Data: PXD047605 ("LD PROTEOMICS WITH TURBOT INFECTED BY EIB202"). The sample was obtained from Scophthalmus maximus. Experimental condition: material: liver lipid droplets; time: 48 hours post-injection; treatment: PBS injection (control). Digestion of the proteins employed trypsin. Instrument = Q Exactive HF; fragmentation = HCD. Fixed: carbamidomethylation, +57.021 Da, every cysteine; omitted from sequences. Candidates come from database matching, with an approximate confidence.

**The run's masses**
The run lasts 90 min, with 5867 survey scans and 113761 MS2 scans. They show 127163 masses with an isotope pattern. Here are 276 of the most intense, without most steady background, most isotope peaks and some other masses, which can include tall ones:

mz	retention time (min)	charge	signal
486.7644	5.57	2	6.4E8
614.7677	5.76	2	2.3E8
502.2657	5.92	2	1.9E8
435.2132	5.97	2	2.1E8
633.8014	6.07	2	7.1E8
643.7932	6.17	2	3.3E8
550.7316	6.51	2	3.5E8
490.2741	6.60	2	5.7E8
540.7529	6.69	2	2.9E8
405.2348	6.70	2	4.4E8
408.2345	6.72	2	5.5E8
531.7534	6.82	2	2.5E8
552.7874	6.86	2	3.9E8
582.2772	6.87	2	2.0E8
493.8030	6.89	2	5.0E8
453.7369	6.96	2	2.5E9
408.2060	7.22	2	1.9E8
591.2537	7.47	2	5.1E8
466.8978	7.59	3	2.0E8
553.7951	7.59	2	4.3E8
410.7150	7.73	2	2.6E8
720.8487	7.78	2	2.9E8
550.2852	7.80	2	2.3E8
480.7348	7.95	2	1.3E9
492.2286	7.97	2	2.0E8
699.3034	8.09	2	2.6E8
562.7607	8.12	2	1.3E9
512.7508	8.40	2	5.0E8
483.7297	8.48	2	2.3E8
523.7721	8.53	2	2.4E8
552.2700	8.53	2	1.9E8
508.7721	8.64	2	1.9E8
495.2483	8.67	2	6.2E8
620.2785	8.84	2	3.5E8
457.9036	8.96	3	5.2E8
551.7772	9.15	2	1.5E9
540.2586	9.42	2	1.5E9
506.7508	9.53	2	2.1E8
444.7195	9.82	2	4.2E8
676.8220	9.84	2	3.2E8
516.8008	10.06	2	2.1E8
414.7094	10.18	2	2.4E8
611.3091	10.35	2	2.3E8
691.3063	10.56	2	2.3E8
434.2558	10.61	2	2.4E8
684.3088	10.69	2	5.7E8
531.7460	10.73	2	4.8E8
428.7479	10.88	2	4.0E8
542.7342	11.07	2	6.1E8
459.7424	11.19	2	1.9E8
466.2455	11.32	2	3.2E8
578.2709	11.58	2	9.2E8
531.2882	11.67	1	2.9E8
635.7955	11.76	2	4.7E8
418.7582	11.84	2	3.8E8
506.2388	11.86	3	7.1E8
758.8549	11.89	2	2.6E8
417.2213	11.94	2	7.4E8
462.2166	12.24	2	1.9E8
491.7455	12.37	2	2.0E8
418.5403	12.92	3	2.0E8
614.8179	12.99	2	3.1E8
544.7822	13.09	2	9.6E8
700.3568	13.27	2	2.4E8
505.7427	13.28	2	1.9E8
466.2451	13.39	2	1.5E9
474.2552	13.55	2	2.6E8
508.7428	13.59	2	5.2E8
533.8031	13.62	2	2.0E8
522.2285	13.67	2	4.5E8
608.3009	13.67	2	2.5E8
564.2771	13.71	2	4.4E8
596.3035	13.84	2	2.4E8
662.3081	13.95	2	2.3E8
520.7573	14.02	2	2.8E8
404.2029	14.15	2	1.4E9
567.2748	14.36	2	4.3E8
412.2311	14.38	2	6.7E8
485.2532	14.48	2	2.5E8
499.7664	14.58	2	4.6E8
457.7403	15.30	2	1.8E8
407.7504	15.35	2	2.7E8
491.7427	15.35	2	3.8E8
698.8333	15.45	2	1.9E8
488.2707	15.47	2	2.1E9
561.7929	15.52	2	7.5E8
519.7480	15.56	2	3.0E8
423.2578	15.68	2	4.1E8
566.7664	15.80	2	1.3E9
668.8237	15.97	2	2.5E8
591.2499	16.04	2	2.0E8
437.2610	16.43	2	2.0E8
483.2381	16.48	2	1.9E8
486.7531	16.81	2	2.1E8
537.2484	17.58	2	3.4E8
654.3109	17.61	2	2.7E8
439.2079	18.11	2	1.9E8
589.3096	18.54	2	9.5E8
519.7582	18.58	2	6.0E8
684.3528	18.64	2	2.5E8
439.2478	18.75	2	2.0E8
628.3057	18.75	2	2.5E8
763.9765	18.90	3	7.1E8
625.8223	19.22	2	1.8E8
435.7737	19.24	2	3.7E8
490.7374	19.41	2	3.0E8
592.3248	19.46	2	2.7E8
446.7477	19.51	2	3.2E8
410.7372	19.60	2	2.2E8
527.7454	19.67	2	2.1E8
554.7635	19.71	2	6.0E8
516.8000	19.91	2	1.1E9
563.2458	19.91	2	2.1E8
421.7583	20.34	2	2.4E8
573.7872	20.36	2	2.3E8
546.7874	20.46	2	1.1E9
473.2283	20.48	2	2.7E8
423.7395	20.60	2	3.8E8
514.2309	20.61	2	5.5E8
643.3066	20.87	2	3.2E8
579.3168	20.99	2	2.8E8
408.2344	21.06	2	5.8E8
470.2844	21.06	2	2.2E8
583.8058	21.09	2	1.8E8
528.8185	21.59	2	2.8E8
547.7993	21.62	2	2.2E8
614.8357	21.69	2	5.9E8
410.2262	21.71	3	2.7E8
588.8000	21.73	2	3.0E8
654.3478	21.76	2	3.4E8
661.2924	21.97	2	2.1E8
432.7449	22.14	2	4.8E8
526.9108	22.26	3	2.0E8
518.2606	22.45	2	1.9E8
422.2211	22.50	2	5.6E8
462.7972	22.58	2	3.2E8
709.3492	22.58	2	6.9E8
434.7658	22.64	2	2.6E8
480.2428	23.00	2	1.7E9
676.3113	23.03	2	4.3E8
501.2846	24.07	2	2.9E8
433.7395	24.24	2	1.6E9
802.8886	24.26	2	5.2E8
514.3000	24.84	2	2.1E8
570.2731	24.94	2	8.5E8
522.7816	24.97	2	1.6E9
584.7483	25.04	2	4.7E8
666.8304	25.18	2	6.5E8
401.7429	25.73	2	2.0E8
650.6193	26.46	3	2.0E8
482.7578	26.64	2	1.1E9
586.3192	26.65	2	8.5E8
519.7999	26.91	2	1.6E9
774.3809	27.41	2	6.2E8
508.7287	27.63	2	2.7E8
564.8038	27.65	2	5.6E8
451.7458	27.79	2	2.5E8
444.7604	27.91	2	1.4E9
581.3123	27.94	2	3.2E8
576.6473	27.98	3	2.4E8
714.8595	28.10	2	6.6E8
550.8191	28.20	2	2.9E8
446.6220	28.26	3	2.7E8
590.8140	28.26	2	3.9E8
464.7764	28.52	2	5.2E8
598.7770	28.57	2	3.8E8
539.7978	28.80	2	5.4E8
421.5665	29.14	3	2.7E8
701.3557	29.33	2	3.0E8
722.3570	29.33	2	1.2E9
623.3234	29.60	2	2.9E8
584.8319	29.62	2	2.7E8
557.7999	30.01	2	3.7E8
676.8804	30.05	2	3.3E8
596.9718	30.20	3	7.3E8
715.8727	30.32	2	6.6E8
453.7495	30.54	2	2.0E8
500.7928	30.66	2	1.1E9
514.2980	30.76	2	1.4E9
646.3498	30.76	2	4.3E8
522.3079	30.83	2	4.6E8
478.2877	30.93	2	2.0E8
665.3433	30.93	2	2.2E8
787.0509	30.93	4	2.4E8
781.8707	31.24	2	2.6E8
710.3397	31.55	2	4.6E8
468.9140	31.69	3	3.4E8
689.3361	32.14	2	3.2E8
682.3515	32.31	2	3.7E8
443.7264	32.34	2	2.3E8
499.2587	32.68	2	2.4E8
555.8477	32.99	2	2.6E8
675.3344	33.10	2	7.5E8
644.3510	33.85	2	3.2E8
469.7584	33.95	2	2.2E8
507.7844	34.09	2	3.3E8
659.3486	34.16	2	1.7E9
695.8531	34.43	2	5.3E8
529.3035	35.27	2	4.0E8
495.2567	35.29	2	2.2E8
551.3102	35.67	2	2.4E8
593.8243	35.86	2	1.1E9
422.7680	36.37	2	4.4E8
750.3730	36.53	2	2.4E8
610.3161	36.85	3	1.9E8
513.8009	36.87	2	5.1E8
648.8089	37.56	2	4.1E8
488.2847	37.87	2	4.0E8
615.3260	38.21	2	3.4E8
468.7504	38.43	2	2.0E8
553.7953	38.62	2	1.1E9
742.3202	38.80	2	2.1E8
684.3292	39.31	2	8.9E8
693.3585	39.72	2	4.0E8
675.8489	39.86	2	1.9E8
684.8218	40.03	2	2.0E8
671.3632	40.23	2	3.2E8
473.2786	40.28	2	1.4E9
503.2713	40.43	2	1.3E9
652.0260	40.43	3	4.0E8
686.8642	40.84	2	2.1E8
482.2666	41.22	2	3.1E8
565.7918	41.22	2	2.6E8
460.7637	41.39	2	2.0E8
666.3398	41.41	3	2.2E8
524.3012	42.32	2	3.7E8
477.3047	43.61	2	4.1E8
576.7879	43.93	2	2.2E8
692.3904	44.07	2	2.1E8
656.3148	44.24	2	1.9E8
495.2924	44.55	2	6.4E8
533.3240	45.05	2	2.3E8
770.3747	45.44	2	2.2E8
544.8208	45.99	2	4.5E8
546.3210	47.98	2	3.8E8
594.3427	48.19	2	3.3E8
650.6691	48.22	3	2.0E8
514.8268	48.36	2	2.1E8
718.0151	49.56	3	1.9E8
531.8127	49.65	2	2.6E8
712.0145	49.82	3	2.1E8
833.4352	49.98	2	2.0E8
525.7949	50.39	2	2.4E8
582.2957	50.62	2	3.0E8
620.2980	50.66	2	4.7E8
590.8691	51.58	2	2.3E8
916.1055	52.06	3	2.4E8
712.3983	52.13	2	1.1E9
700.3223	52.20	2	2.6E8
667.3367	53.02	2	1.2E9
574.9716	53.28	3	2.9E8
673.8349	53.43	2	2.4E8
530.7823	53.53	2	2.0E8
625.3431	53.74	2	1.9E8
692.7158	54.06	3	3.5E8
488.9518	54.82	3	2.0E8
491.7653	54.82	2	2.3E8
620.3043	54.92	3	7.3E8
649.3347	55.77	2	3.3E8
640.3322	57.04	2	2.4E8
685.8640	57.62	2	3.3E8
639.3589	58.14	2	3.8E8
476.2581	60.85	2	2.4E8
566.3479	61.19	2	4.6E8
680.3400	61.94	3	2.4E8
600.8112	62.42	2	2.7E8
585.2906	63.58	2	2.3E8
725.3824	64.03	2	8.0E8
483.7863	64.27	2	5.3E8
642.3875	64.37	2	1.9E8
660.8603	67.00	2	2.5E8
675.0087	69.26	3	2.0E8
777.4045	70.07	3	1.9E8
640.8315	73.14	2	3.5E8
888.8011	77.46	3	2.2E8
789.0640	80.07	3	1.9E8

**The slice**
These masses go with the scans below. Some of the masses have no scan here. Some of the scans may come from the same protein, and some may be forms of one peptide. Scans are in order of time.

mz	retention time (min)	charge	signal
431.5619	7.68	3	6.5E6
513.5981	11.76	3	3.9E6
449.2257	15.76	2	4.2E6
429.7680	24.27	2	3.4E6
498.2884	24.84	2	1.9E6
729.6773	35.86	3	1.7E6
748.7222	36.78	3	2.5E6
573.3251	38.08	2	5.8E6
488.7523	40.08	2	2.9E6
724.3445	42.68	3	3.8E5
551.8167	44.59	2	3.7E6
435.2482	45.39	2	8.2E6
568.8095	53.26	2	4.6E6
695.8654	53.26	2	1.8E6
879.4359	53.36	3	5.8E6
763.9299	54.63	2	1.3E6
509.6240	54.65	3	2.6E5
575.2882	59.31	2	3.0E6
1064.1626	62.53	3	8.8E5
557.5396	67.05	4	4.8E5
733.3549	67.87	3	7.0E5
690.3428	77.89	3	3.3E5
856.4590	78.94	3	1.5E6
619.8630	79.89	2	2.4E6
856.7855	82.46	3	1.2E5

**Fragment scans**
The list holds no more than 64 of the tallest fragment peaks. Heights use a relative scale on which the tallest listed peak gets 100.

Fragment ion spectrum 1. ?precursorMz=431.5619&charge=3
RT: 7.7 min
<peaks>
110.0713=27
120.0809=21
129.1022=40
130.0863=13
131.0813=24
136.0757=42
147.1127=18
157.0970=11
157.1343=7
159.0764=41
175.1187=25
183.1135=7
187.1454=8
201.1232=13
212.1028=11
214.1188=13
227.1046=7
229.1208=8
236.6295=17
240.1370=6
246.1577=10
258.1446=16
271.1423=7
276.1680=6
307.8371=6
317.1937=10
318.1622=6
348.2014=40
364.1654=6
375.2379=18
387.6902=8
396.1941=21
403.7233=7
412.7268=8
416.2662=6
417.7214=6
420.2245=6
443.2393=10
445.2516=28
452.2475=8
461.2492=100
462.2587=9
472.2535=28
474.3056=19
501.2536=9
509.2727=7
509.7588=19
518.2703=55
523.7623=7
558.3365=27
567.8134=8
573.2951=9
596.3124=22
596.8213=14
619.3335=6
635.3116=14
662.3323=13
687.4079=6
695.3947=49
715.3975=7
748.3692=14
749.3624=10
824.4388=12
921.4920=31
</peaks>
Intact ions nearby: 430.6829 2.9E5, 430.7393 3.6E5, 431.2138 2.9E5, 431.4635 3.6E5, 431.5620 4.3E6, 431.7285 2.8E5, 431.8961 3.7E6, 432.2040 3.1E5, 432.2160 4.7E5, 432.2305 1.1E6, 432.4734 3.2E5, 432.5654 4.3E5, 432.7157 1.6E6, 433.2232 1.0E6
Putative peptide: TGVNPEHIQAAR
Confidence: firm, 99%
Protein: Putative prestin (SLC26A5, A0A2U9BAI4)
Labelled peaks:
- 461.2492: y8(2+)
- 518.2703: y9(2+)
- 695.3947: y6
- 159.0764: b2
- 348.2014: y6(2+)
- 129.1022: internal GV-28
- 921.4920: y8
- 445.2516: y4
- 558.3365: y5
- 110.0713: Imm-H
- 175.1187: y1
- 131.0813: a2
- 596.3124: y11(2+)
- 509.7588: y9-17(2+)
- 258.1446: b3
- 214.1188: internal VN
- 824.4388: y7
- 212.1028: internal NP
- 157.0970: internal GV
- 317.1937: y3
- 246.1577: y2
- 452.2475: y8-18(2+)
- 412.7268: y7(2+)
- 271.1423: internal GVN
- 227.1046: internal PE
- 240.1370: b3-18

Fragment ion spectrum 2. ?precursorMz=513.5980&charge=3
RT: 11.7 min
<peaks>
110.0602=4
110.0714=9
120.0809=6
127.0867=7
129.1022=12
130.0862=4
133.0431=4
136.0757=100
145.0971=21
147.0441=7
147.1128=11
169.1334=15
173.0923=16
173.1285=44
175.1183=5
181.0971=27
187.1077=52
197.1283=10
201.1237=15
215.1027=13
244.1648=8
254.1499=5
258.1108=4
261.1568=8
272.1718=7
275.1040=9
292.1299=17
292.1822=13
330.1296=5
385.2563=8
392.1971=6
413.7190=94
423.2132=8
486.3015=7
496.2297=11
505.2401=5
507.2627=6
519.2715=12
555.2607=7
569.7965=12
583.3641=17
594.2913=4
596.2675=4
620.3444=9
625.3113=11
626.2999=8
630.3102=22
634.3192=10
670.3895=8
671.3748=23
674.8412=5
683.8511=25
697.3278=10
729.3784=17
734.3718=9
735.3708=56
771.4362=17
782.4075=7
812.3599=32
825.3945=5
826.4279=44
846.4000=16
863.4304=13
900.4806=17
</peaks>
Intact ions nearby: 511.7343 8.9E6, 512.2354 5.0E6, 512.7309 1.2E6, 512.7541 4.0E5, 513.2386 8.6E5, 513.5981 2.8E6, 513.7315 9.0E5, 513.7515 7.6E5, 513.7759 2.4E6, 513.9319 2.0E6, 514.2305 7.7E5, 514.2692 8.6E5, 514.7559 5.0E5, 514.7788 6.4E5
Putative peptide: ATVETHETSPTLPR
Confidence: firm, 99%
Protein: Protein-serine/threonine kinase (PDK4, A0A8D3AS03)
Labelled peaks:
- 683.8511: y12(2+)
- 145.0971: a2
- 771.4362: y7
- 900.4806: y8
- 173.0923: b2
- 292.1822: y5(2+)
- 569.7965: y10(2+)
- 519.2715: y9(2+)
- 625.3113: b12-18(2+)
- 634.3192: b12(2+)
- 110.0714: Imm-H
- 734.3718: y13(2+)
- 670.3895: y6
- 244.1648: a3
- 423.2132: y11(3+)
- 385.2563: y3
- 272.1718: y2
- 486.3015: y4
- 674.8412: y12-18(2+)
- 254.1499: b3-18
- 175.1183: y1

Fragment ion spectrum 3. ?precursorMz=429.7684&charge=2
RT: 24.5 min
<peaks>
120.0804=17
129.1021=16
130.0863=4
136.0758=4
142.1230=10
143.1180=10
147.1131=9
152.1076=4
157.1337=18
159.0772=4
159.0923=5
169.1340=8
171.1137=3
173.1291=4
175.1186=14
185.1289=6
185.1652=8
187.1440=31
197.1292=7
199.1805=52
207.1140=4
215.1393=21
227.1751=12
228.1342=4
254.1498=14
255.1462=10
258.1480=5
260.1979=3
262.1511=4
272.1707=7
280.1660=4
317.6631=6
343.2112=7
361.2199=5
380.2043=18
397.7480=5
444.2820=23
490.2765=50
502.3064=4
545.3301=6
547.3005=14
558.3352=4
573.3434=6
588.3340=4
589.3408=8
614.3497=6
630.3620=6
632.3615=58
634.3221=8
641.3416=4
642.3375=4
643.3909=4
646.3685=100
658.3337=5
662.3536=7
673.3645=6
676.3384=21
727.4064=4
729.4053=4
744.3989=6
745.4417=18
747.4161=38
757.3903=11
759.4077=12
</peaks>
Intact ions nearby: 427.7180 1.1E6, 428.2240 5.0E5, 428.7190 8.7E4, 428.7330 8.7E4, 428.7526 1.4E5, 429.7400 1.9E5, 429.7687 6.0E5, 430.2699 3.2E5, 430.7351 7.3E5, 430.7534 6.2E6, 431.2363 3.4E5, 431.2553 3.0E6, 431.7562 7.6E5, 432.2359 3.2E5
Putative peptide: LLSTPSLK
Confidence: good, 95%
Protein: Protein-serine/threonine kinase (PDK4, A0A8D3AS03)
Labelled peaks:
- 632.3615: y6
- 199.1805: a2
- 444.2820: y4
- 745.4417: y7
- 129.1021: y1-18
- 227.1751: b2
- 147.1131: y1
- 545.3301: y5
- 614.3497: y6-18
- 130.0863: y1-17
- 260.1979: y2

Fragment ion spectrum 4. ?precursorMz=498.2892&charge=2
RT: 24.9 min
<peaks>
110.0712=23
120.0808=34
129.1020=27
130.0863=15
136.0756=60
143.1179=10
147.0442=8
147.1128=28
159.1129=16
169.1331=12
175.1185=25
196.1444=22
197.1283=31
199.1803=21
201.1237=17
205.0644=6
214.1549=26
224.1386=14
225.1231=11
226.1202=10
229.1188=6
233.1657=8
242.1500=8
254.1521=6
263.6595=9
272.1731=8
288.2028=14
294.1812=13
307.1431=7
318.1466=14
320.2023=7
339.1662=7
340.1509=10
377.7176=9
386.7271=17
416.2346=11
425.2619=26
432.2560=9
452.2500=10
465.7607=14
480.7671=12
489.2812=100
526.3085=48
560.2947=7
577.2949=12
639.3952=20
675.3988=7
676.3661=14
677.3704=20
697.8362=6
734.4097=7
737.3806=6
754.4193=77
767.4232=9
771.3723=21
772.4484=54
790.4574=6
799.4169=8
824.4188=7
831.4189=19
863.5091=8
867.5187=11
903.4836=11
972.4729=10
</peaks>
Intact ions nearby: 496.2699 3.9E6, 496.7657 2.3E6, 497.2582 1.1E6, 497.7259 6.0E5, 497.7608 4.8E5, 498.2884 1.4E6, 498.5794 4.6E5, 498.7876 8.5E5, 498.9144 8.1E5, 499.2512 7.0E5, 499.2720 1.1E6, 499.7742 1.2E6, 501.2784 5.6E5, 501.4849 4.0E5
Putative peptide: QLDLTHLR
Confidence: good, 90%
Protein: ATP-binding cassette sub-family E member 1 (SMAX5B_004489, A0A2U9B058)
Labelled peaks:
- 489.2812: precursor-18(2+)
- 754.4193: y6
- 526.3085: y4
- 425.2619: y3
- 214.1549: a2
- 175.1185: y1
- 110.0712: Imm-H
- 639.3952: y5
- 201.1237: internal LD-28
- 288.2028: y2
- 224.1386: b2-18
- 867.5187: y7
- 225.1231: b2-17
- 340.1509: b3-17
- 452.2500: b4-18
- 263.6595: y4(2+)
- 377.7176: y6(2+)
- 242.1500: b2
- 339.1662: b3-18
- 320.2023: y5(2+)
- 229.1188: internal LD

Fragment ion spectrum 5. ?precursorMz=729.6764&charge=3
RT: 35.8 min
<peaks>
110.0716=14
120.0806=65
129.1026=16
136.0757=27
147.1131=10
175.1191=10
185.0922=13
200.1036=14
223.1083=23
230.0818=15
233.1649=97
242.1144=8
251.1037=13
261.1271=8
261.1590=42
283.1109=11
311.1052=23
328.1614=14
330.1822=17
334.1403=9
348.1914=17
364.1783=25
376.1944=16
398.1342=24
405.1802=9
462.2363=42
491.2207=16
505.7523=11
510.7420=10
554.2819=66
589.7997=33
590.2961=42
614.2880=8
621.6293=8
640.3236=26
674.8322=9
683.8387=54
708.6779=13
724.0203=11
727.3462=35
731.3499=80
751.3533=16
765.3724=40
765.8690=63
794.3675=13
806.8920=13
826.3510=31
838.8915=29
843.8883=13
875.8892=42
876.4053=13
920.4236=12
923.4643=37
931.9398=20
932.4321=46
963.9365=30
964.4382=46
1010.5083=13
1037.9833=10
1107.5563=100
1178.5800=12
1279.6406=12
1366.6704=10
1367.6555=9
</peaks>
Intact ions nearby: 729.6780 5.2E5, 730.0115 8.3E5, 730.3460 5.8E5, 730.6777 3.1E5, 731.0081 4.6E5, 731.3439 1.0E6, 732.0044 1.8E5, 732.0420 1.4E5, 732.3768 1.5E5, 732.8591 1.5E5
Putative peptide: LFSYM[Oxidation]YSTAPSPVHVDNSR
Confidence: firm, 99%
Protein: Protein-serine/threonine kinase (PDK4, A0A8D3AS03)
Labelled peaks:
- 1107.5563: y10
- 233.1649: a2
- 554.2819: y10(2+)
- 120.0806: Imm-F
- 765.8690: y14(2+)+i
- 683.8387: y13(2+)
- 964.4382: y17(2+)+i
- 462.2363: y8(2+)
- 590.2961: y5
- 261.1590: b2
- 765.3724: y14(2+)
- 923.4643: y8
- 727.3462: y6
- 589.7997: y11(2+)
- 963.9365: y17(2+)
- 838.8915: y15(2+)
- 136.0757: Imm-Y
- 640.3236: y12(2+)
- 364.1783: y6(2+)
- 311.1052: internal YM[Oxidation]
- 223.1083: internal SY-28
- 931.9398: y17-64(2+)
- 348.1914: b3
- 330.1822: b3-18
- 491.2207: y4
- 376.1944: y3
- 110.0716: Imm-H
- 1010.5083: y9
- 185.0922: internal PS
- 251.1037: internal SY
- 806.8920: y15-64(2+)
- 1279.6406: y12
- 920.4236: y16(2+)
- 283.1109: internal YM[Oxidation]-28
- 505.7523: y9(2+)
- 1366.6704: y13
- 175.1191: y1
- 674.8322: y13-18(2+)

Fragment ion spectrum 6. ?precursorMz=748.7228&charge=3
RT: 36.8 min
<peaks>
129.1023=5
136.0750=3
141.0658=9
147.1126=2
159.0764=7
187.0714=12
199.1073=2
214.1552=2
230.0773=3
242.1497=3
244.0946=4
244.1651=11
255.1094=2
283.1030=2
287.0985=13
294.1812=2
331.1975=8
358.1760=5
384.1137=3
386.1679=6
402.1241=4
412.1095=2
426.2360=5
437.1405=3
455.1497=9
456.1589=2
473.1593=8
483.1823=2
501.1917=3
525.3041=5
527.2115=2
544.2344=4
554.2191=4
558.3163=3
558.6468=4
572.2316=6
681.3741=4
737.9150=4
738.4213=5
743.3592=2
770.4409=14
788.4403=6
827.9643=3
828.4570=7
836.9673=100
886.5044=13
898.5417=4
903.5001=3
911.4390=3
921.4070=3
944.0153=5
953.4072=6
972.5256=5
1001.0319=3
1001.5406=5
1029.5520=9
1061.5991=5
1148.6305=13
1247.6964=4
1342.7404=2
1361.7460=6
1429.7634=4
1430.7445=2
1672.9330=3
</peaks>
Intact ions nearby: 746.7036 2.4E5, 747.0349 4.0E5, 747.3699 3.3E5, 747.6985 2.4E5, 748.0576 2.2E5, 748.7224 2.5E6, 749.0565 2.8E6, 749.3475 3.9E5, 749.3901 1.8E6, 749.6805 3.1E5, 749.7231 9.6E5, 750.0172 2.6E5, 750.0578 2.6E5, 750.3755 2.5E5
Putative peptide: ADGGGDVPTLNVSYKPQTISPK
Confidence: firm, 99%
Protein: ATP-binding cassette sub-family E member 1 (SMAX5B_004489, A0A2U9B058)
Labelled peaks:
- 836.9673: y15(2+)
- 770.4409: y7
- 1148.6305: y10
- 886.5044: y16(2+)
- 287.0985: internal DGGG
- 187.0714: b2
- 244.1651: y2
- 455.1497: b6-18
- 1029.5520: y20(2+)
- 473.1593: b6
- 331.1975: y3
- 159.0764: a2
- 828.4570: y15-17(2+)
- 1361.7460: y12
- 572.2316: b7
- 788.4403: y14(2+)
- 972.5256: y18(2+)
- 525.3041: internal PTLNV
- 1061.5991: y9
- 1001.5406: y19(2+)+i
- 738.4213: y13(2+)+i
- 426.2360: internal PTLN
- 944.0153: y17(2+)
- 129.1023: y1-18
- 244.0946: b3
- 554.2191: b7-18
- 737.9150: y13(2+)
- 1247.6964: y11
- 898.5417: y8
- 544.2344: a7
- 681.3741: y12(2+)
- 230.0773: internal DGG
- 827.9643: y15-18(2+)
- 1672.9330: y15
- 1001.0319: y19(2+)
- 136.0750: Imm-Y
- 283.1030: b4-18
- 199.1073: internal PT
- 147.1126: y1

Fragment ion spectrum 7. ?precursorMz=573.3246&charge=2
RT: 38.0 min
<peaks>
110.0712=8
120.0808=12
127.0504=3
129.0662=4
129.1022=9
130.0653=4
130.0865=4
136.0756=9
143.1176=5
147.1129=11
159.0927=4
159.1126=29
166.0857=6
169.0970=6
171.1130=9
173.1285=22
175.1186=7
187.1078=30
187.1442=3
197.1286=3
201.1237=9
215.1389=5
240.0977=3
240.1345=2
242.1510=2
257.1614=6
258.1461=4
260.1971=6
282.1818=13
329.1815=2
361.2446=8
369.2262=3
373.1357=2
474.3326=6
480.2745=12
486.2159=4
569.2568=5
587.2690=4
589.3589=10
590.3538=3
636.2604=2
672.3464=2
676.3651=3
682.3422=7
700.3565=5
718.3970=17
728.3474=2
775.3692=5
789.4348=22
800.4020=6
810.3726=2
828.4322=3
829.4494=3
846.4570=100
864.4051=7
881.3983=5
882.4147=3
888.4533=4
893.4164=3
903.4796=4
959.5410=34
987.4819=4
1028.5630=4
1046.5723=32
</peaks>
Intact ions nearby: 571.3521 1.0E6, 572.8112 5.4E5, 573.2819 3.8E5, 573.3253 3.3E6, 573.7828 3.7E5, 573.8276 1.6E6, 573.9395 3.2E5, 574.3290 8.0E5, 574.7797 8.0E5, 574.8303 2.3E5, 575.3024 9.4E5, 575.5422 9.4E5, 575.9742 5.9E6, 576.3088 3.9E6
Putative peptide: VSLGAEDLTIK
Confidence: firm, 99%
Protein: Protein-serine/threonine kinase (PDK4, A0A8D3AS03)
Labelled peaks:
- 846.4570: y8
- 959.5410: y9
- 1046.5723: y10
- 187.1078: b2
- 159.1126: a2
- 173.1285: internal SL-28
- 789.4348: y7
- 718.3970: y6
- 282.1818: b3-18
- 480.2745: y9(2+)
- 147.1129: y1
- 589.3589: y5
- 201.1237: internal SL
- 171.1130: internal LG
- 129.1022: y1-18
- 361.2446: y3
- 260.1971: y2
- 474.3326: y4
- 169.0970: b2-18
- 215.1389: internal LT
- 143.1176: internal LG-28
- 258.1461: internal SLG
- 1028.5630: y10-18
- 130.0865: y1-17
- 129.0662: internal GA
- 197.1286: internal LT-18
- 187.1442: internal LT-28
- 242.1510: internal LGA
- 240.1345: internal SLG-18
- 373.1357: internal GAED
- 329.1815: internal SLGA

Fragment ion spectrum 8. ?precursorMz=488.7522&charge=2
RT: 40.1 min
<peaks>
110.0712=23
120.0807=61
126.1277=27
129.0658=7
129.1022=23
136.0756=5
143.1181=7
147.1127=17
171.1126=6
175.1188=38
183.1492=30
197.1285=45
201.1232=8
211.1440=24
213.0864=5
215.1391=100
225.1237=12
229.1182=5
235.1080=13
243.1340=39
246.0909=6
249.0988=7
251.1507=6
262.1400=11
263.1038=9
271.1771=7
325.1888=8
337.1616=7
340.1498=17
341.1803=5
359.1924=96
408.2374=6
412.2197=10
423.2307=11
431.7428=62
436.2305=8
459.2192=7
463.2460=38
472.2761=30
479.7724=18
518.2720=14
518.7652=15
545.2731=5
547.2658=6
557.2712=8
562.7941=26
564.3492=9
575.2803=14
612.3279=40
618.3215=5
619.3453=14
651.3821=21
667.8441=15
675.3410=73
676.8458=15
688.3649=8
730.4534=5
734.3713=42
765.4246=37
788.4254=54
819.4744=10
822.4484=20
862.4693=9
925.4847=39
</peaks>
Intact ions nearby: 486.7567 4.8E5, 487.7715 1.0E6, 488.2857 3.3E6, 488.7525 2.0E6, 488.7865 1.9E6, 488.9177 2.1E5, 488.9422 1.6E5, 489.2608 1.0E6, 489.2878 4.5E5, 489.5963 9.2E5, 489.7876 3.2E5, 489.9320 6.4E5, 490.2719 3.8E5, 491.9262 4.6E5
Putative peptide: EIDFLPDK
Confidence: firm, 99%
Protein: Protein-serine/threonine kinase (PDK4, A0A8D3AS03)
Labelled peaks:
- 215.1391: a2
- 359.1924: y3
- 120.0807: Imm-F
- 734.3713: y6
- 243.1340: b2
- 472.2761: y4
- 129.1022: y1-18
- 147.1127: y1
- 340.1498: b3-18
- 619.3453: y5
- 225.1237: b2-18
- 262.1400: y2
- 341.1803: y3-18

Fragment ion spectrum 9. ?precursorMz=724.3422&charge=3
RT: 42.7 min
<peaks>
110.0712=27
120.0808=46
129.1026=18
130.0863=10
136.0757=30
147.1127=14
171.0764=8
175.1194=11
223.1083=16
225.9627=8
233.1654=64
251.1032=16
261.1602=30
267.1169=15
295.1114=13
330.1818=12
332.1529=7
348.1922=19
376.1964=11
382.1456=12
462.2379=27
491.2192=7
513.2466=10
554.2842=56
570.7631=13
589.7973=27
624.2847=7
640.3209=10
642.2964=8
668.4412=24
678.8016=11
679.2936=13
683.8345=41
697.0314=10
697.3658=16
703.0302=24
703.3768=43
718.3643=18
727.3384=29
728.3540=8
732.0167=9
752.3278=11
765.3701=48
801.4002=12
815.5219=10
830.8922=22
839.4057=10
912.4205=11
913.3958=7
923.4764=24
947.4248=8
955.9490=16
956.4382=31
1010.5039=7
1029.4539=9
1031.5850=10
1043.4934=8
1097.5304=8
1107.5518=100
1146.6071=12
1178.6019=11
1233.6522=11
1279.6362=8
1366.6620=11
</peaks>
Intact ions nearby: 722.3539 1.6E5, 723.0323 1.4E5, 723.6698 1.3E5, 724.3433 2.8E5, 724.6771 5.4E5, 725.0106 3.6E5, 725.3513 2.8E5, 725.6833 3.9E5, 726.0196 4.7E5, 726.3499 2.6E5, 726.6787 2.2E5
Compared with scan 5, the neutral mass is about 16.00 Da lighter. Recurring here: that scan's y10, y10(2+), y11(2+), y12, y12(2+), y13, y13(2+) and y14(2+). Shifted by that mass, divided by the ion's charge: scan 5's y15(2+) to 830.8922, y16(2+) to 912.4205, y17(2+) to 955.9490.
Putative peptide: LFSYMYSTAPSPVHVDNSR
Confidence: good, 90%
Protein: Protein-serine/threonine kinase (PDK4, A0A8D3AS03)
Labelled peaks:
- 1107.5518: y10
- 233.1654: a2
- 554.2842: y10(2+)
- 765.3701: y14(2+)
- 120.0808: Imm-F
- 683.8345: y13(2+)
- 261.1602: b2
- 136.0757: Imm-Y
- 727.3384: y6
- 462.2379: y8(2+)
- 589.7973: y11(2+)
- 110.0712: Imm-H
- 923.4764: y8
- 830.8922: y15(2+)
- 348.1922: b3
- 223.1083: internal SY-28
- 955.9490: y17(2+)
- 251.1032: internal SY
- 267.1169: internal YM-28
- 295.1114: internal YM
- 330.1818: b3-18
- 382.1456: internal SYM
- 175.1194: y1
- 912.4205: y16(2+)
- 376.1964: y3
- 1366.6620: y13
- 1178.6019: y11
- 640.3209: y12(2+)
- 1029.4539: y18(2+)
- 1279.6362: y12
- 947.4248: y17-17(2+)
- 642.2964: b5
- 1010.5039: y9
- 624.2847: b5-18
- 491.2192: y4
Likely interfering peptide: REPLSAM[Oxidation]HSDSEFPLILGR/3 at m/z 724.37, with y6 668.4412, y9 1031.5850, y10 1146.6071, y11 1233.6522

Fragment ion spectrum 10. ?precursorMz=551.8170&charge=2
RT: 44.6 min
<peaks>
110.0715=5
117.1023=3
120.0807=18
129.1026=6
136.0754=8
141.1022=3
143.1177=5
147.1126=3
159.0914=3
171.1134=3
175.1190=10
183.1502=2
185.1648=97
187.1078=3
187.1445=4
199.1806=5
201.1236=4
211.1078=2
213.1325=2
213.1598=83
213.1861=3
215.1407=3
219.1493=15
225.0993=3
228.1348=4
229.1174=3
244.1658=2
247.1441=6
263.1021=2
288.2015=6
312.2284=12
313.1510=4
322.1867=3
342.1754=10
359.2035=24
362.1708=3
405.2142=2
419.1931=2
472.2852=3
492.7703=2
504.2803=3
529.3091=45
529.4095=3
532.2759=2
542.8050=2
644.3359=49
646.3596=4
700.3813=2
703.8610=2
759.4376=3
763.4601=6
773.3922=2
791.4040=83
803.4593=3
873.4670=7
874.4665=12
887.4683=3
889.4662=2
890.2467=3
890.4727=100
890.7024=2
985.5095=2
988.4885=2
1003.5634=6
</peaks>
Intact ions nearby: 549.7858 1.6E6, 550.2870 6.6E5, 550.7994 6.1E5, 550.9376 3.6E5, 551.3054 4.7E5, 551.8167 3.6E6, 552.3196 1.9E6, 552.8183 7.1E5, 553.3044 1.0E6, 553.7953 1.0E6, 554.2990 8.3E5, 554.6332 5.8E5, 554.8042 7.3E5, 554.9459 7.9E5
Putative peptide: VIVFDGIPSR
Confidence: firm, 99%
Protein: ATP-binding cassette sub-family E member 1 (SMAX5B_004489, A0A2U9B058)
Labelled peaks:
- 890.4727: y8
- 185.1648: a2
- 213.1598: b2
- 791.4040: y7
- 644.3359: y6
- 529.3091: y5
- 359.2035: y3
- 120.0807: Imm-F
- 219.1493: internal VF-28
- 312.2284: b3
- 342.1754: y3-17
- 175.1190: y1
- 247.1441: internal VF
- 1003.5634: y9
- 143.1177: internal GI-28
- 472.2852: y4
- 362.1708: internal VFD
- 171.1134: internal GI
- 773.3922: y7-18
- 419.1931: internal VFDG
- 263.1021: internal FD

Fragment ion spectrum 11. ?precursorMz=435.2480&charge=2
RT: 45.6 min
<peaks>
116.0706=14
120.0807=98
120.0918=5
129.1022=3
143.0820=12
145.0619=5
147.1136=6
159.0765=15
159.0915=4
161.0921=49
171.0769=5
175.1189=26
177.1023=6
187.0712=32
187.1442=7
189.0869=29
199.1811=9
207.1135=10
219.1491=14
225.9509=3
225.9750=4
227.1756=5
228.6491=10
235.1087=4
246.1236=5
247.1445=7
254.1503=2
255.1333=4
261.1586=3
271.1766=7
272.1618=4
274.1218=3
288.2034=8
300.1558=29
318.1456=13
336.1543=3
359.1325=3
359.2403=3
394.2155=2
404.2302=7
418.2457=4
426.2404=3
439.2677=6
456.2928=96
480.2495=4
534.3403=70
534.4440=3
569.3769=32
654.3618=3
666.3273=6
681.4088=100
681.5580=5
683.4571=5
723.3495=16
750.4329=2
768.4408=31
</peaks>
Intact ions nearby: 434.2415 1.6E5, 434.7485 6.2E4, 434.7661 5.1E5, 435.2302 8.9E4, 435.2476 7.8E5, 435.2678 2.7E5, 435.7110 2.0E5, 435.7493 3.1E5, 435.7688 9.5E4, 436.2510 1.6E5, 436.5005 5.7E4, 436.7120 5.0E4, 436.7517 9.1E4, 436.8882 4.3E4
Putative peptide: TSFVFLR
Confidence: firm, 99%
Protein: Protein-serine/threonine kinase (PDK4, A0A8D3AS03)
Labelled peaks:
- 681.4088: y5
- 120.0807: Imm-F
- 534.3403: y4
- 161.0921: a2
- 768.4408: y6
- 189.0869: b2
- 175.1189: y1
- 219.1491: internal FV-28
- 318.1456: b3-18
- 207.1135: internal SF-28
- 288.2034: y2
- 247.1445: internal FV
- 271.1766: y2-17
- 171.0769: b2-18
- 418.2457: y3-17
- 235.1087: internal SF
- 426.2404: precursor-18(2+)
- 261.1586: internal FL
- 336.1543: b3
- 750.4329: y6-18
- 394.2155: internal FVF
Likely interfering peptide: DALLPALR/2 at m/z 434.77, with b2 187.0712, b3 300.1558, y3 359.2403, y4 456.2928, y5 569.3769

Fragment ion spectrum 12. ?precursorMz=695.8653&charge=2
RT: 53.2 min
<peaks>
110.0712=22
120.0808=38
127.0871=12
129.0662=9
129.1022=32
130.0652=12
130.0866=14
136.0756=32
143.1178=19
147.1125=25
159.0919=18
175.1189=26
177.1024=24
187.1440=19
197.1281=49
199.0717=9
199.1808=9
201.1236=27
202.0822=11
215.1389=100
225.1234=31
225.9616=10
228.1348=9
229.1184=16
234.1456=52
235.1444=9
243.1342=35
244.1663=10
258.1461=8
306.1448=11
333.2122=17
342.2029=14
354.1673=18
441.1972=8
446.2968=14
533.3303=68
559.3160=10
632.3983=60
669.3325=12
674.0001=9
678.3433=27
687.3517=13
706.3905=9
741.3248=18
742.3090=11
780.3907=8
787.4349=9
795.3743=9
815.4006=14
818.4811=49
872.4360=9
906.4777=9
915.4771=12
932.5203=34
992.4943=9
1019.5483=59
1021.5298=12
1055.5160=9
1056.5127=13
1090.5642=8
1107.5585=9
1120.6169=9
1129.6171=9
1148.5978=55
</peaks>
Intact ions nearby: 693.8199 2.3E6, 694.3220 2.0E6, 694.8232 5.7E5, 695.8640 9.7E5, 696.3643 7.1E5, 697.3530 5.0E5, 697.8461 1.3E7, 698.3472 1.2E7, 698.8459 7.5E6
Putative peptide: ELESNWVSLVSK
Confidence: firm, 99%
Protein: Pre-mRNA-splicing factor SPF27 (bcas2, A0A2U9BYG0)
Labelled peaks:
- 215.1389: a2
- 533.3303: y5
- 632.3983: y6
- 1019.5483: y9
- 1148.5978: y10
- 234.1456: y2
- 818.4811: y7
- 243.1342: b2
- 932.5203: y8
- 129.1022: y1-18
- 225.1234: b2-18
- 201.1236: internal SL
- 147.1125: y1
- 159.0919: Imm-W
- 354.1673: b3-18
- 741.3248: b6-18
- 333.2122: y3
- 130.0866: y1-17
- 446.2968: y4
- 687.3517: precursor-17(2+)
- 742.3090: b6-17
- 202.0822: internal SN
- 441.1972: b4-18

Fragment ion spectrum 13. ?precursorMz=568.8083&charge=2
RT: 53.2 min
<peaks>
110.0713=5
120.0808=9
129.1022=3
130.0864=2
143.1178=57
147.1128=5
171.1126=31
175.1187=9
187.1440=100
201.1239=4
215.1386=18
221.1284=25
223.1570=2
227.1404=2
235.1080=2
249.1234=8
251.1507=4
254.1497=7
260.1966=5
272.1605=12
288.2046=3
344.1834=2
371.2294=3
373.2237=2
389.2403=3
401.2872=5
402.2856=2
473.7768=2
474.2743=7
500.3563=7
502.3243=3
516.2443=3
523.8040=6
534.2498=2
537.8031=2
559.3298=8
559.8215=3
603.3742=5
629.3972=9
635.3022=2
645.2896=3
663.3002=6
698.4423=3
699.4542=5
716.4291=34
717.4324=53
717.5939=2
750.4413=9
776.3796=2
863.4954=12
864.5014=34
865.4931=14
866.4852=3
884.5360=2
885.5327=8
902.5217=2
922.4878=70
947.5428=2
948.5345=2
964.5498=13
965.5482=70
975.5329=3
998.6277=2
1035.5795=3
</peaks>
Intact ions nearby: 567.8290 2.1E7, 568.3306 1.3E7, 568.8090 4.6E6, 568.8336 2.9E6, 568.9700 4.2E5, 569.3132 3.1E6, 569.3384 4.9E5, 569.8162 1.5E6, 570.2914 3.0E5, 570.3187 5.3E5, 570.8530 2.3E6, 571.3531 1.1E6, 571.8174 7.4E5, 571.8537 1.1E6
Putative peptide: TLGDFTLEIK
Confidence: good, 90%
Protein: ATP-binding cassette sub-family E member 1 (SMAX5B_004489, A0A2U9B058)
Labelled peaks:
- 187.1440: a2
- 922.4878: y8
- 215.1386: b2
- 272.1605: b3
- 750.4413: y6
- 120.0808: Imm-F
- 254.1497: b3-18
- 603.3742: y5
- 260.1966: y2
- 147.1128: y1
- 1035.5795: y9
- 516.2443: b5-18
- 371.2294: y3-18
- 129.1022: y1-18
- 502.3243: y4
- 389.2403: y3
- 635.3022: b6
- 130.0864: y1-17
- 534.2498: b5
- 344.1834: internal TLE
Likely interfering peptide: AVTFSEVLLR/2 at m/z 567.83, with b2 171.1126, y1 175.1187, y2 288.2046, y3 401.2872, y4 500.3563, y5 629.3972, y6 716.4291, y7 863.4954, y8 964.5498

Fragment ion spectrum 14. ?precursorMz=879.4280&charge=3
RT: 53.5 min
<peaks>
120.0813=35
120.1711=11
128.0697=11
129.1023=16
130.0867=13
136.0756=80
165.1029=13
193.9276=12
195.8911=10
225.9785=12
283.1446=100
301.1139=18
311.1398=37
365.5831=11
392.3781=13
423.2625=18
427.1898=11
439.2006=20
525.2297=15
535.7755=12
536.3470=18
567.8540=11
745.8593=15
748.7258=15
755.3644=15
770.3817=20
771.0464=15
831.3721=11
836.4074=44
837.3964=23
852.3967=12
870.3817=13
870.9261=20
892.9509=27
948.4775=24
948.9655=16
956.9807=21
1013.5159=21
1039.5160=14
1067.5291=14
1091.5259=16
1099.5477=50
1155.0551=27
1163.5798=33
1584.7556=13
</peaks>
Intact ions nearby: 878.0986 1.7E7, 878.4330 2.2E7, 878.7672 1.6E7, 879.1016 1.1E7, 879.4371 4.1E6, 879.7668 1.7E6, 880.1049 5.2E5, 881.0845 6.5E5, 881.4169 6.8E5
Putative peptide: YFQGDLQLYSM[Oxidation]EGHGTSAVIYLK
Confidence: good, 90%
Protein: Protein-serine/threonine kinase (PDK4, A0A8D3AS03)
Labelled peaks:
- 283.1446: a2
- 136.0756: Imm-Y
- 1099.5477: y20(2+)
- 836.4074: y15(2+)
- 311.1398: b2
- 120.0813: Imm-F
- 1163.5798: y21(2+)
- 892.9509: y16(2+)
- 1155.0551: y21-17(2+)
- 948.4775: y17-17(2+)
- 1013.5159: y18(2+)
- 956.9807: y17(2+)
- 439.2006: b3
- 423.2625: y3
- 301.1139: internal QGD
- 536.3470: y4
- 129.1023: y1-18
- 130.0867: y1-17
- 852.3967: b7

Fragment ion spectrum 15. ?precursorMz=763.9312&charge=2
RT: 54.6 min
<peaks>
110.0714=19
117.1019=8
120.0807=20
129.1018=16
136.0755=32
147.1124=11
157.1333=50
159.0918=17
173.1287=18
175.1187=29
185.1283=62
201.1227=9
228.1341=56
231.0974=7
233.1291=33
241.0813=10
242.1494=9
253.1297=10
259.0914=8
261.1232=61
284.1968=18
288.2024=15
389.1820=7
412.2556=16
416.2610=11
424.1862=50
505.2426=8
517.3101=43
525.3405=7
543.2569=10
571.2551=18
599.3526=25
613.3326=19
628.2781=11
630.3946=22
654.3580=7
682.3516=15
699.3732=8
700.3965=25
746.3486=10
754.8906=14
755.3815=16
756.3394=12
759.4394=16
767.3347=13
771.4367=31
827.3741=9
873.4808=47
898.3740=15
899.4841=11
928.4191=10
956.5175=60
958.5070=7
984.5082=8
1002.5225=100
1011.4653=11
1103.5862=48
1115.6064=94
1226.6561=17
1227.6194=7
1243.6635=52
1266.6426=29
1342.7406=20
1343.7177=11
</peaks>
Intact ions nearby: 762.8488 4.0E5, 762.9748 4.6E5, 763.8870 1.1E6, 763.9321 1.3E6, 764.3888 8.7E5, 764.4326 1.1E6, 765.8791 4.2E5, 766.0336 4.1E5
Putative peptide: AIVQLENEITQLR
Confidence: firm, 99%
Protein: Pre-mRNA-splicing factor SPF27 (bcas2, A0A2U9BYG0)
Labelled peaks:
- 1002.5225: y8
- 1115.6064: y9
- 185.1283: b2
- 228.1341: internal VQ
- 1243.6635: y10
- 157.1333: a2
- 873.4808: y7
- 517.3101: y4
- 175.1187: y1
- 630.3946: y5
- 1342.7406: y11
- 613.3326: y10-18(2+)
- 284.1968: b3
- 759.4394: y6
- 412.2556: b4
- 288.2024: y2
- 416.2610: y3
- 242.1494: internal QL
- 984.5082: y8-18
- 525.3405: b5
Likely interfering peptide: EEEELMFDWGDK/2 at m/z 764.32, with y1 147.1124, b2 259.0914, y4 505.2426, y6 767.3347, y7 898.3740, y8 1011.4653

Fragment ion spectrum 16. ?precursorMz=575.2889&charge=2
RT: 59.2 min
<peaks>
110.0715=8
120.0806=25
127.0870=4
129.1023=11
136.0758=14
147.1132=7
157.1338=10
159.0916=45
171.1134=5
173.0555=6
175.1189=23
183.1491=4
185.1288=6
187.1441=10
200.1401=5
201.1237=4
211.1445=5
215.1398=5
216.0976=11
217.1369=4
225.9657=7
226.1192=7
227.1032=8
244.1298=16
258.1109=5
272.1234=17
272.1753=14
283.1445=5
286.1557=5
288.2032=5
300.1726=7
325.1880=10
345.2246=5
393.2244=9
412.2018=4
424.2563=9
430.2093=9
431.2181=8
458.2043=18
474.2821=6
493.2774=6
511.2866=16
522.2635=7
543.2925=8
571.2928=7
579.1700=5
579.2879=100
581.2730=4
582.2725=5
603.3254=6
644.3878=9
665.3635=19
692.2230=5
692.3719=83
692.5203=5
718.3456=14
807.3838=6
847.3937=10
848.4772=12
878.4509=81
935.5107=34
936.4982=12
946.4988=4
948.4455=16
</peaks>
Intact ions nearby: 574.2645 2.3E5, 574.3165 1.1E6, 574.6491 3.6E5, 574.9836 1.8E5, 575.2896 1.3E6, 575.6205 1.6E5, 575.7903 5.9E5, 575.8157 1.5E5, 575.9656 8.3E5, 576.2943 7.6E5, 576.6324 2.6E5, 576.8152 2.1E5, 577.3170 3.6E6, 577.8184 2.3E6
Putative peptide: no confident match

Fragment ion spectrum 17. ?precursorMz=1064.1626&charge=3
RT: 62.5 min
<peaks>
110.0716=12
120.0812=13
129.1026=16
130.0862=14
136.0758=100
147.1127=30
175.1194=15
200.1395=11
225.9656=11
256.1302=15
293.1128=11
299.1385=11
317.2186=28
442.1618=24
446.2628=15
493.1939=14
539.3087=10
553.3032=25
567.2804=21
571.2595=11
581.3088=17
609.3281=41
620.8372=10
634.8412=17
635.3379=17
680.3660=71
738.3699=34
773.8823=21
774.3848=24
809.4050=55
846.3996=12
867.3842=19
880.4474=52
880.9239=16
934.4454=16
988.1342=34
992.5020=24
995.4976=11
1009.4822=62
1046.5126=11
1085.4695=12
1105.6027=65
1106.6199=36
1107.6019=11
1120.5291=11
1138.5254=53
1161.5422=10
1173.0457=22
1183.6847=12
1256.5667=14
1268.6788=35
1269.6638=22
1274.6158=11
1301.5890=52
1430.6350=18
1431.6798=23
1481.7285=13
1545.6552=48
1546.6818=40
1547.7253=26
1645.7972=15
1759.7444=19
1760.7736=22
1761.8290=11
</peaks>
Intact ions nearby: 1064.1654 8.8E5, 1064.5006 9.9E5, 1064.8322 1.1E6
Putative peptide: SSVLGHVPGTGLYYDVDEYEEAAEYEGIK
Confidence: firm, 99%
Protein: Putative prestin (SLC26A5, A0A2U9BAI4)
Labelled peaks:
- 136.0758: Imm-Y
- 680.3660: b7
- 1105.6027: b12
- 1009.4822: y9
- 809.4050: y7
- 1138.5254: y10
- 880.4474: y8
- 1301.5890: y11
- 1545.6552: y13
- 609.3281: y5
- 1268.6788: b13
- 738.3699: y6
- 147.1127: y1
- 317.2186: y3
- 553.3032: b12(2+)
- 992.5020: b11
- 442.1618: internal YYD
- 774.3848: b15(2+)+i
- 773.8823: b15(2+)
- 1759.7444: y15
- 1430.6350: y12
- 635.3379: b13(2+)+i
- 634.8412: b13(2+)
- 581.3088: b6
- 880.9239: b17(2+)
- 129.1026: y1-18
- 446.2628: y4
- 1645.7972: b16
- 256.1302: b3-18
- 493.1939: internal YDVD
- 130.0862: y1-17
- 110.0716: Imm-H
- 1120.5291: y10-18
- 293.1128: internal EY

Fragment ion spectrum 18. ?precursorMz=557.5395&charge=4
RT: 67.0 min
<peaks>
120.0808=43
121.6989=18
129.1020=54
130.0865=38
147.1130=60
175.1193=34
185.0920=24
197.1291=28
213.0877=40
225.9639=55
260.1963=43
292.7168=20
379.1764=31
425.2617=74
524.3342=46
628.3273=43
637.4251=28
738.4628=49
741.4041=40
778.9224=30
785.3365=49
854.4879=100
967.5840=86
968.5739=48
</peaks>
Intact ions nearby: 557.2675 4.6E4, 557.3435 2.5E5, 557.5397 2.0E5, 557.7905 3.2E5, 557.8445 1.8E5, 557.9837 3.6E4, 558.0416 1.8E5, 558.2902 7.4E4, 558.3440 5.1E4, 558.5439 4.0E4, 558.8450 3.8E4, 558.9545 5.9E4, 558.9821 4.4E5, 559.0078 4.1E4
Putative peptide: DPDDKDVLTNFTQTLVHIR
Confidence: good, 90%
Protein: Protein-serine/threonine kinase (PDK4, A0A8D3AS03)
Labelled peaks:
- 967.5840: y8
- 425.2617: y3
- 738.4628: y6
- 785.3365: b7
- 524.3342: y4
- 120.0808: Imm-F
- 213.0877: b2
- 175.1193: y1
- 637.4251: y5
- 185.0920: a2

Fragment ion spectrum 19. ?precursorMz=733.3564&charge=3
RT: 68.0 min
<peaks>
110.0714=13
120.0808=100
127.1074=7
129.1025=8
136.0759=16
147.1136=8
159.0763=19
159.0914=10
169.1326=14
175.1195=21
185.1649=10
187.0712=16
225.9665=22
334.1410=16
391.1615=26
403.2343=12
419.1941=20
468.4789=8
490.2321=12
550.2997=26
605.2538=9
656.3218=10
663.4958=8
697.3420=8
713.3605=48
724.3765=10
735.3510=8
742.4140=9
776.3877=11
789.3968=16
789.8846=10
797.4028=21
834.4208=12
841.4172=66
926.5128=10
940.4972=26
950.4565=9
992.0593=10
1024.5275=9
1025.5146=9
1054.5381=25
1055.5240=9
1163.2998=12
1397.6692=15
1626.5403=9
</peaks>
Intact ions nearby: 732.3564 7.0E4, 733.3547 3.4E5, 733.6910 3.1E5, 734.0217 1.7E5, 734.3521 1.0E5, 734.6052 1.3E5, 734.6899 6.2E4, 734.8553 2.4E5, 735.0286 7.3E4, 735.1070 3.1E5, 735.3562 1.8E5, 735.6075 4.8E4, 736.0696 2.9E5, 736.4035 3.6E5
Putative peptide: DAFGVDPVTNQNVQYFLDR
Confidence: firm, 99%
Protein: Protein-serine/threonine kinase (PDK4, A0A8D3AS03)
Labelled peaks:
- 120.0808: Imm-F
- 841.4172: y6
- 713.3605: y5
- 391.1615: b4
- 940.4972: y7
- 550.2997: y4
- 1054.5381: y8
- 175.1195: y1
- 797.4028: y13(2+)
- 419.1941: internal FGVD
- 159.0763: a2
- 136.0759: Imm-Y
- 187.0712: b2
- 334.1410: b3
- 1397.6692: y11
- 403.2343: y3
- 490.2321: b5
- 605.2538: b6

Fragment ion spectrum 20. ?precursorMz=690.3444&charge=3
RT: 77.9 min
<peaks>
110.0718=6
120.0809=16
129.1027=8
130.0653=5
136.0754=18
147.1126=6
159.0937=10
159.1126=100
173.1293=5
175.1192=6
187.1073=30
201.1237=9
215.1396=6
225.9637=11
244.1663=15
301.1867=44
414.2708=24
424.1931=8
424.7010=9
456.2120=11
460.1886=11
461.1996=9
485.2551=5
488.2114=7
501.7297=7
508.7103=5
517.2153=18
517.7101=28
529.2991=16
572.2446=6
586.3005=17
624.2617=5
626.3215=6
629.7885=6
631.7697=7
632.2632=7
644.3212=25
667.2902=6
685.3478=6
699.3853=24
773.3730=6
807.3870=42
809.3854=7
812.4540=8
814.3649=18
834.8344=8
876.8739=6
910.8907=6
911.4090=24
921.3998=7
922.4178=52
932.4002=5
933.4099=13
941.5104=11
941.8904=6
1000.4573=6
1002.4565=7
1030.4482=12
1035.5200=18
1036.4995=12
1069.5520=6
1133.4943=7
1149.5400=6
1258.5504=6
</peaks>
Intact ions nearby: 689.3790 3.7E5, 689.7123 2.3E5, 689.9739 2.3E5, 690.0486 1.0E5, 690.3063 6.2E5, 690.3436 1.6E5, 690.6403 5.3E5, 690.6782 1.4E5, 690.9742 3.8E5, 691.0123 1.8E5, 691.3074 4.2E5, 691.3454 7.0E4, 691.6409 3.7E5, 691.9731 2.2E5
Putative peptide: KFDNPPDWQEILTYFR
Confidence: firm, 99%
Protein: ATP-binding cassette sub-family E member 1 (SMAX5B_004489, A0A2U9B058)
Labelled peaks:
- 699.3853: y5
- 814.3649: b7
- 136.0754: Imm-Y
- 586.3005: y4
- 120.0809: Imm-F
- 941.5104: y7
- 159.0937: Imm-W
- 812.4540: y6
- 488.2114: b4-17
- 1000.4573: b8
- 1069.5520: y8
- 175.1192: y1
- 485.2551: y3

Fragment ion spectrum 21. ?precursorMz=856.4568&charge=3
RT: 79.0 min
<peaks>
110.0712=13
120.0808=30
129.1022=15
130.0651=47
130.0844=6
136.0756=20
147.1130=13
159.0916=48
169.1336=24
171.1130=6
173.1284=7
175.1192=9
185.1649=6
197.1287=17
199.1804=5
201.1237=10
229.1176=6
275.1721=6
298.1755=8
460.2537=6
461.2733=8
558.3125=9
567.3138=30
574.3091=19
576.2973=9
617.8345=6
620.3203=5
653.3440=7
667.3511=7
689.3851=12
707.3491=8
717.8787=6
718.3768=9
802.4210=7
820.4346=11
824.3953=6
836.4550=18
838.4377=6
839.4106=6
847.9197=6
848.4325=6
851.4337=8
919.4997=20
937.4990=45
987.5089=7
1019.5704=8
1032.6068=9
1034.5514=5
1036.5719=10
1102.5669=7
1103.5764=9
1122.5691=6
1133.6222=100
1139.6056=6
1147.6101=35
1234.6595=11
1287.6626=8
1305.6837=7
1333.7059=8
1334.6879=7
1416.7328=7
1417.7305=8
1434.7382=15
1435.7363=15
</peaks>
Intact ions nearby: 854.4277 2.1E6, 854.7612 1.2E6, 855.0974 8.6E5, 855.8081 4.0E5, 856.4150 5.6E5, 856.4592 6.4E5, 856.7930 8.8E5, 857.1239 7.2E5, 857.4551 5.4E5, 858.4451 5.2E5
Putative peptide: TPNAVHSIVLDWTPVTFIDSVGAK
Confidence: firm, 99%
Protein: Putative prestin (SLC26A5, A0A2U9BAI4)
Labelled peaks:
- 1133.6222: y11
- 159.0916: Imm-W
- 937.4990: y9
- 1147.6101: b11
- 567.3138: y11(2+)
- 120.0808: Imm-F
- 169.1336: internal PV-28
- 919.4997: b9
- 574.3091: b11(2+)
- 836.4550: y8
- 197.1287: internal PV
- 1435.7363: b13+i
- 129.1022: y1-18
- 1434.7382: b13
- 147.1130: y1
- 110.0712: Imm-H
- 689.3851: y7
- 820.4346: b8
- 1234.6595: y12
- 201.1237: y2-17
- 1036.5719: y10
- 558.3125: y11-18(2+)
- 718.3768: b13(2+)+i
- 576.2973: y6
- 461.2733: y5
- 298.1755: internal TPV
- 1333.7059: b12
- 1417.7305: b13-17
- 707.3491: b7
- 667.3511: b12(2+)
- 1416.7328: b13-18
- 802.4210: b8-18
- 617.8345: y12(2+)
- 717.8787: b13(2+)
- 229.1176: internal LD
- 130.0844: y1-17
- 460.2537: b9(2+)
- 171.1130: a2
- 275.1721: y3
- 1034.5514: y19-17(2+)
- 620.3203: b6

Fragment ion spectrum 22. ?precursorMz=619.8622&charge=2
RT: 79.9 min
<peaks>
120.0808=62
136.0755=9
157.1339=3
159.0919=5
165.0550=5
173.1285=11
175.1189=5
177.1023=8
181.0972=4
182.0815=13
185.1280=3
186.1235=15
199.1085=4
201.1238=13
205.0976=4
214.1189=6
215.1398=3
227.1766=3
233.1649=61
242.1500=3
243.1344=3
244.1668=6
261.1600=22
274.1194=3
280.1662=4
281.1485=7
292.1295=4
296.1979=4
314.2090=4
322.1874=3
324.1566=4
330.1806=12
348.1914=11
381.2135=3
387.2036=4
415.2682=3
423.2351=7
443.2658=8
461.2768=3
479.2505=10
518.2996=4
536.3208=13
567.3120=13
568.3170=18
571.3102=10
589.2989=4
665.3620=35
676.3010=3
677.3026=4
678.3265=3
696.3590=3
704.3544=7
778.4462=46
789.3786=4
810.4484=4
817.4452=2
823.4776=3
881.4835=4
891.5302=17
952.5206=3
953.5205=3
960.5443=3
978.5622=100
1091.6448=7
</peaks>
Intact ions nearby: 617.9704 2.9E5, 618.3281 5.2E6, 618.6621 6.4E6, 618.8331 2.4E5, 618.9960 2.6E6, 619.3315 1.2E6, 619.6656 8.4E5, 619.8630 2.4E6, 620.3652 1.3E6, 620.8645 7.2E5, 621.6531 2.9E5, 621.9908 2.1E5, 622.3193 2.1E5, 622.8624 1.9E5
Putative peptide: FLSLLEITFR
Confidence: firm, 99%
Protein: ATP-binding cassette sub-family E member 1 (SMAX5B_004489, A0A2U9B058)
Labelled peaks:
- 978.5622: y8
- 120.0808: Imm-F
- 233.1649: a2
- 778.4462: y6
- 665.3620: y5
- 261.1600: b2
- 891.5302: y7
- 201.1238: internal LS
- 536.3208: y4
- 330.1806: b3-18
- 348.1914: b3
- 173.1285: internal LS-28
- 443.2658: b4-18
- 423.2351: y3
- 1091.6448: y9
- 175.1189: y1
- 314.2090: internal LSL
- 296.1979: internal LSL-18
- 243.1344: internal LE
- 381.2135: y6-17(2+)
- 960.5443: y8-18
- 322.1874: y2
- 227.1766: internal LL
- 215.1398: internal IT
- 461.2768: b4

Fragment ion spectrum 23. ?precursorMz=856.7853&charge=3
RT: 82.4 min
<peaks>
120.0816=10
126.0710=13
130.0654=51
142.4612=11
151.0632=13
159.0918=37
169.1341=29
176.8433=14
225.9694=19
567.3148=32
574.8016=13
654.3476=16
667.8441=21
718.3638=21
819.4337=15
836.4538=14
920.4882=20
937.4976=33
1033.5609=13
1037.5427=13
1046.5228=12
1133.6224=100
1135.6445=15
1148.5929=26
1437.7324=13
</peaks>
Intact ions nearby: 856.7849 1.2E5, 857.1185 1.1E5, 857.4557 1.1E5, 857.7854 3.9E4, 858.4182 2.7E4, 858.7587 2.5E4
Compared with scan 21, this peptide measures about 0.99 Da heavier. The peaks in common include scan 21's y8, y9, y11 and y11(2+). Shifted by that mass, divided by the ion's charge: scan 21's b9 to 920.4882, b11 to 1148.5929, b11(2+) to 574.8016, b12(2+) to 667.8441, b13(2+) to 718.3638.
Putative peptide: TPN[Deamidated]AVHSIVLDWTPVTFIDSVGAK
Confidence: fair, 75%
Alternatives: something unlisted - speculative, 25%
Protein: Putative prestin (SLC26A5, A0A2U9BAI4), if the peptide is right
Labelled peaks:
- 1133.6224: y11
- 159.0918: Imm-W
- 937.4976: y9
- 567.3148: y11(2+)
- 1148.5929: b11
- 667.8441: b12(2+)
- 718.3638: b13(2+)
- 920.4882: b9
- 819.4337: y8-17
- 836.4538: y8
- 1033.5609: b10
- 574.8016: b11(2+)
- 120.0816: Imm-F

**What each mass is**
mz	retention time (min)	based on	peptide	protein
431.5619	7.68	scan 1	TGVNPEHIQAAR	SLC26A5
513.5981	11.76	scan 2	ATVETHETSPTLPR	PDK4
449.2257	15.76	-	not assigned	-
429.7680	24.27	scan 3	LLSTPSLK	PDK4
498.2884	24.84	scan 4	QLDLTHLR	ATP-binding cassette sub-family E member 1 (A0A2U9B058)
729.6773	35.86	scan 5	LFSYM[Oxidation]YSTAPSPVHVDNSR	PDK4
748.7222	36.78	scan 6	ADGGGDVPTLNVSYKPQTISPK	ATP-binding cassette sub-family E member 1 (A0A2U9B058)
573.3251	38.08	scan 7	VSLGAEDLTIK	PDK4
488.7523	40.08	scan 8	EIDFLPDK	PDK4
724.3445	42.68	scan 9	LFSYMYSTAPSPVHVDNSR	PDK4
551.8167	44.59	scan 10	VIVFDGIPSR	ATP-binding cassette sub-family E member 1 (A0A2U9B058)
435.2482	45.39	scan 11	TSFVFLR	PDK4
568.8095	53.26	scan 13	TLGDFTLEIK	ATP-binding cassette sub-family E member 1 (A0A2U9B058)
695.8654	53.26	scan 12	ELESNWVSLVSK	bcas2
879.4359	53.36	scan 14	YFQGDLQLYSM[Oxidation]EGHGTSAVIYLK	PDK4
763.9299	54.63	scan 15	AIVQLENEITQLR	bcas2
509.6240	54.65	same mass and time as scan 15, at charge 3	AIVQLENEITQLR	bcas2
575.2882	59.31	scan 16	not assigned	-
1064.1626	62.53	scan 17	SSVLGHVPGTGLYYDVDEYEEAAEYEGIK	SLC26A5
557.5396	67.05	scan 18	DPDDKDVLTNFTQTLVHIR	PDK4
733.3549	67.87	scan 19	DAFGVDPVTNQNVQYFLDR	PDK4
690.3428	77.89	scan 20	KFDNPPDWQEILTYFR	ATP-binding cassette sub-family E member 1 (A0A2U9B058)
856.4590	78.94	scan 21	TPNAVHSIVLDWTPVTFIDSVGAK	SLC26A5
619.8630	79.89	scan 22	FLSLLEITFR	ATP-binding cassette sub-family E member 1 (A0A2U9B058)
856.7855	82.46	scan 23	TPN[Deamidated]AVHSIVLDWTPVTFIDSVGAK (uncertain)	SLC26A5, if the peptide is right

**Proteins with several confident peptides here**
- Scans 1, 17 and 21: 3 peptides of Putative prestin (SLC26A5, A0A2U9BAI4). These scans cover residues 513-541, 565-576 and 640-663 of its 741 residues. Scan 23 may belong here too.
- Scans 2, 3, 5, 7, 8, 9, 11, 14, 18 and 19: 9 peptides of Protein-serine/threonine kinase (PDK4, A0A8D3AS03). These scans cover residues 48-54, 67-82, 102-120, 139-157, 258-271, 276-286, 302-320 and 340-362 of its 429 residues.
- Scans 4, 6, 10, 13, 20 and 22: 6 peptides of ATP-binding cassette sub-family E member 1 (SMAX5B_004489, A0A2U9B058). These scans cover residues 133-148, 203-210, 356-365, 398-419, 532-541 and 558-567 of its 599 residues.
- Scans 12 and 15: 2 peptides of Pre-mRNA-splicing factor SPF27 (bcas2, A0A2U9BYG0). These scans cover residues 180-191 and 198-210 of its 225 residues.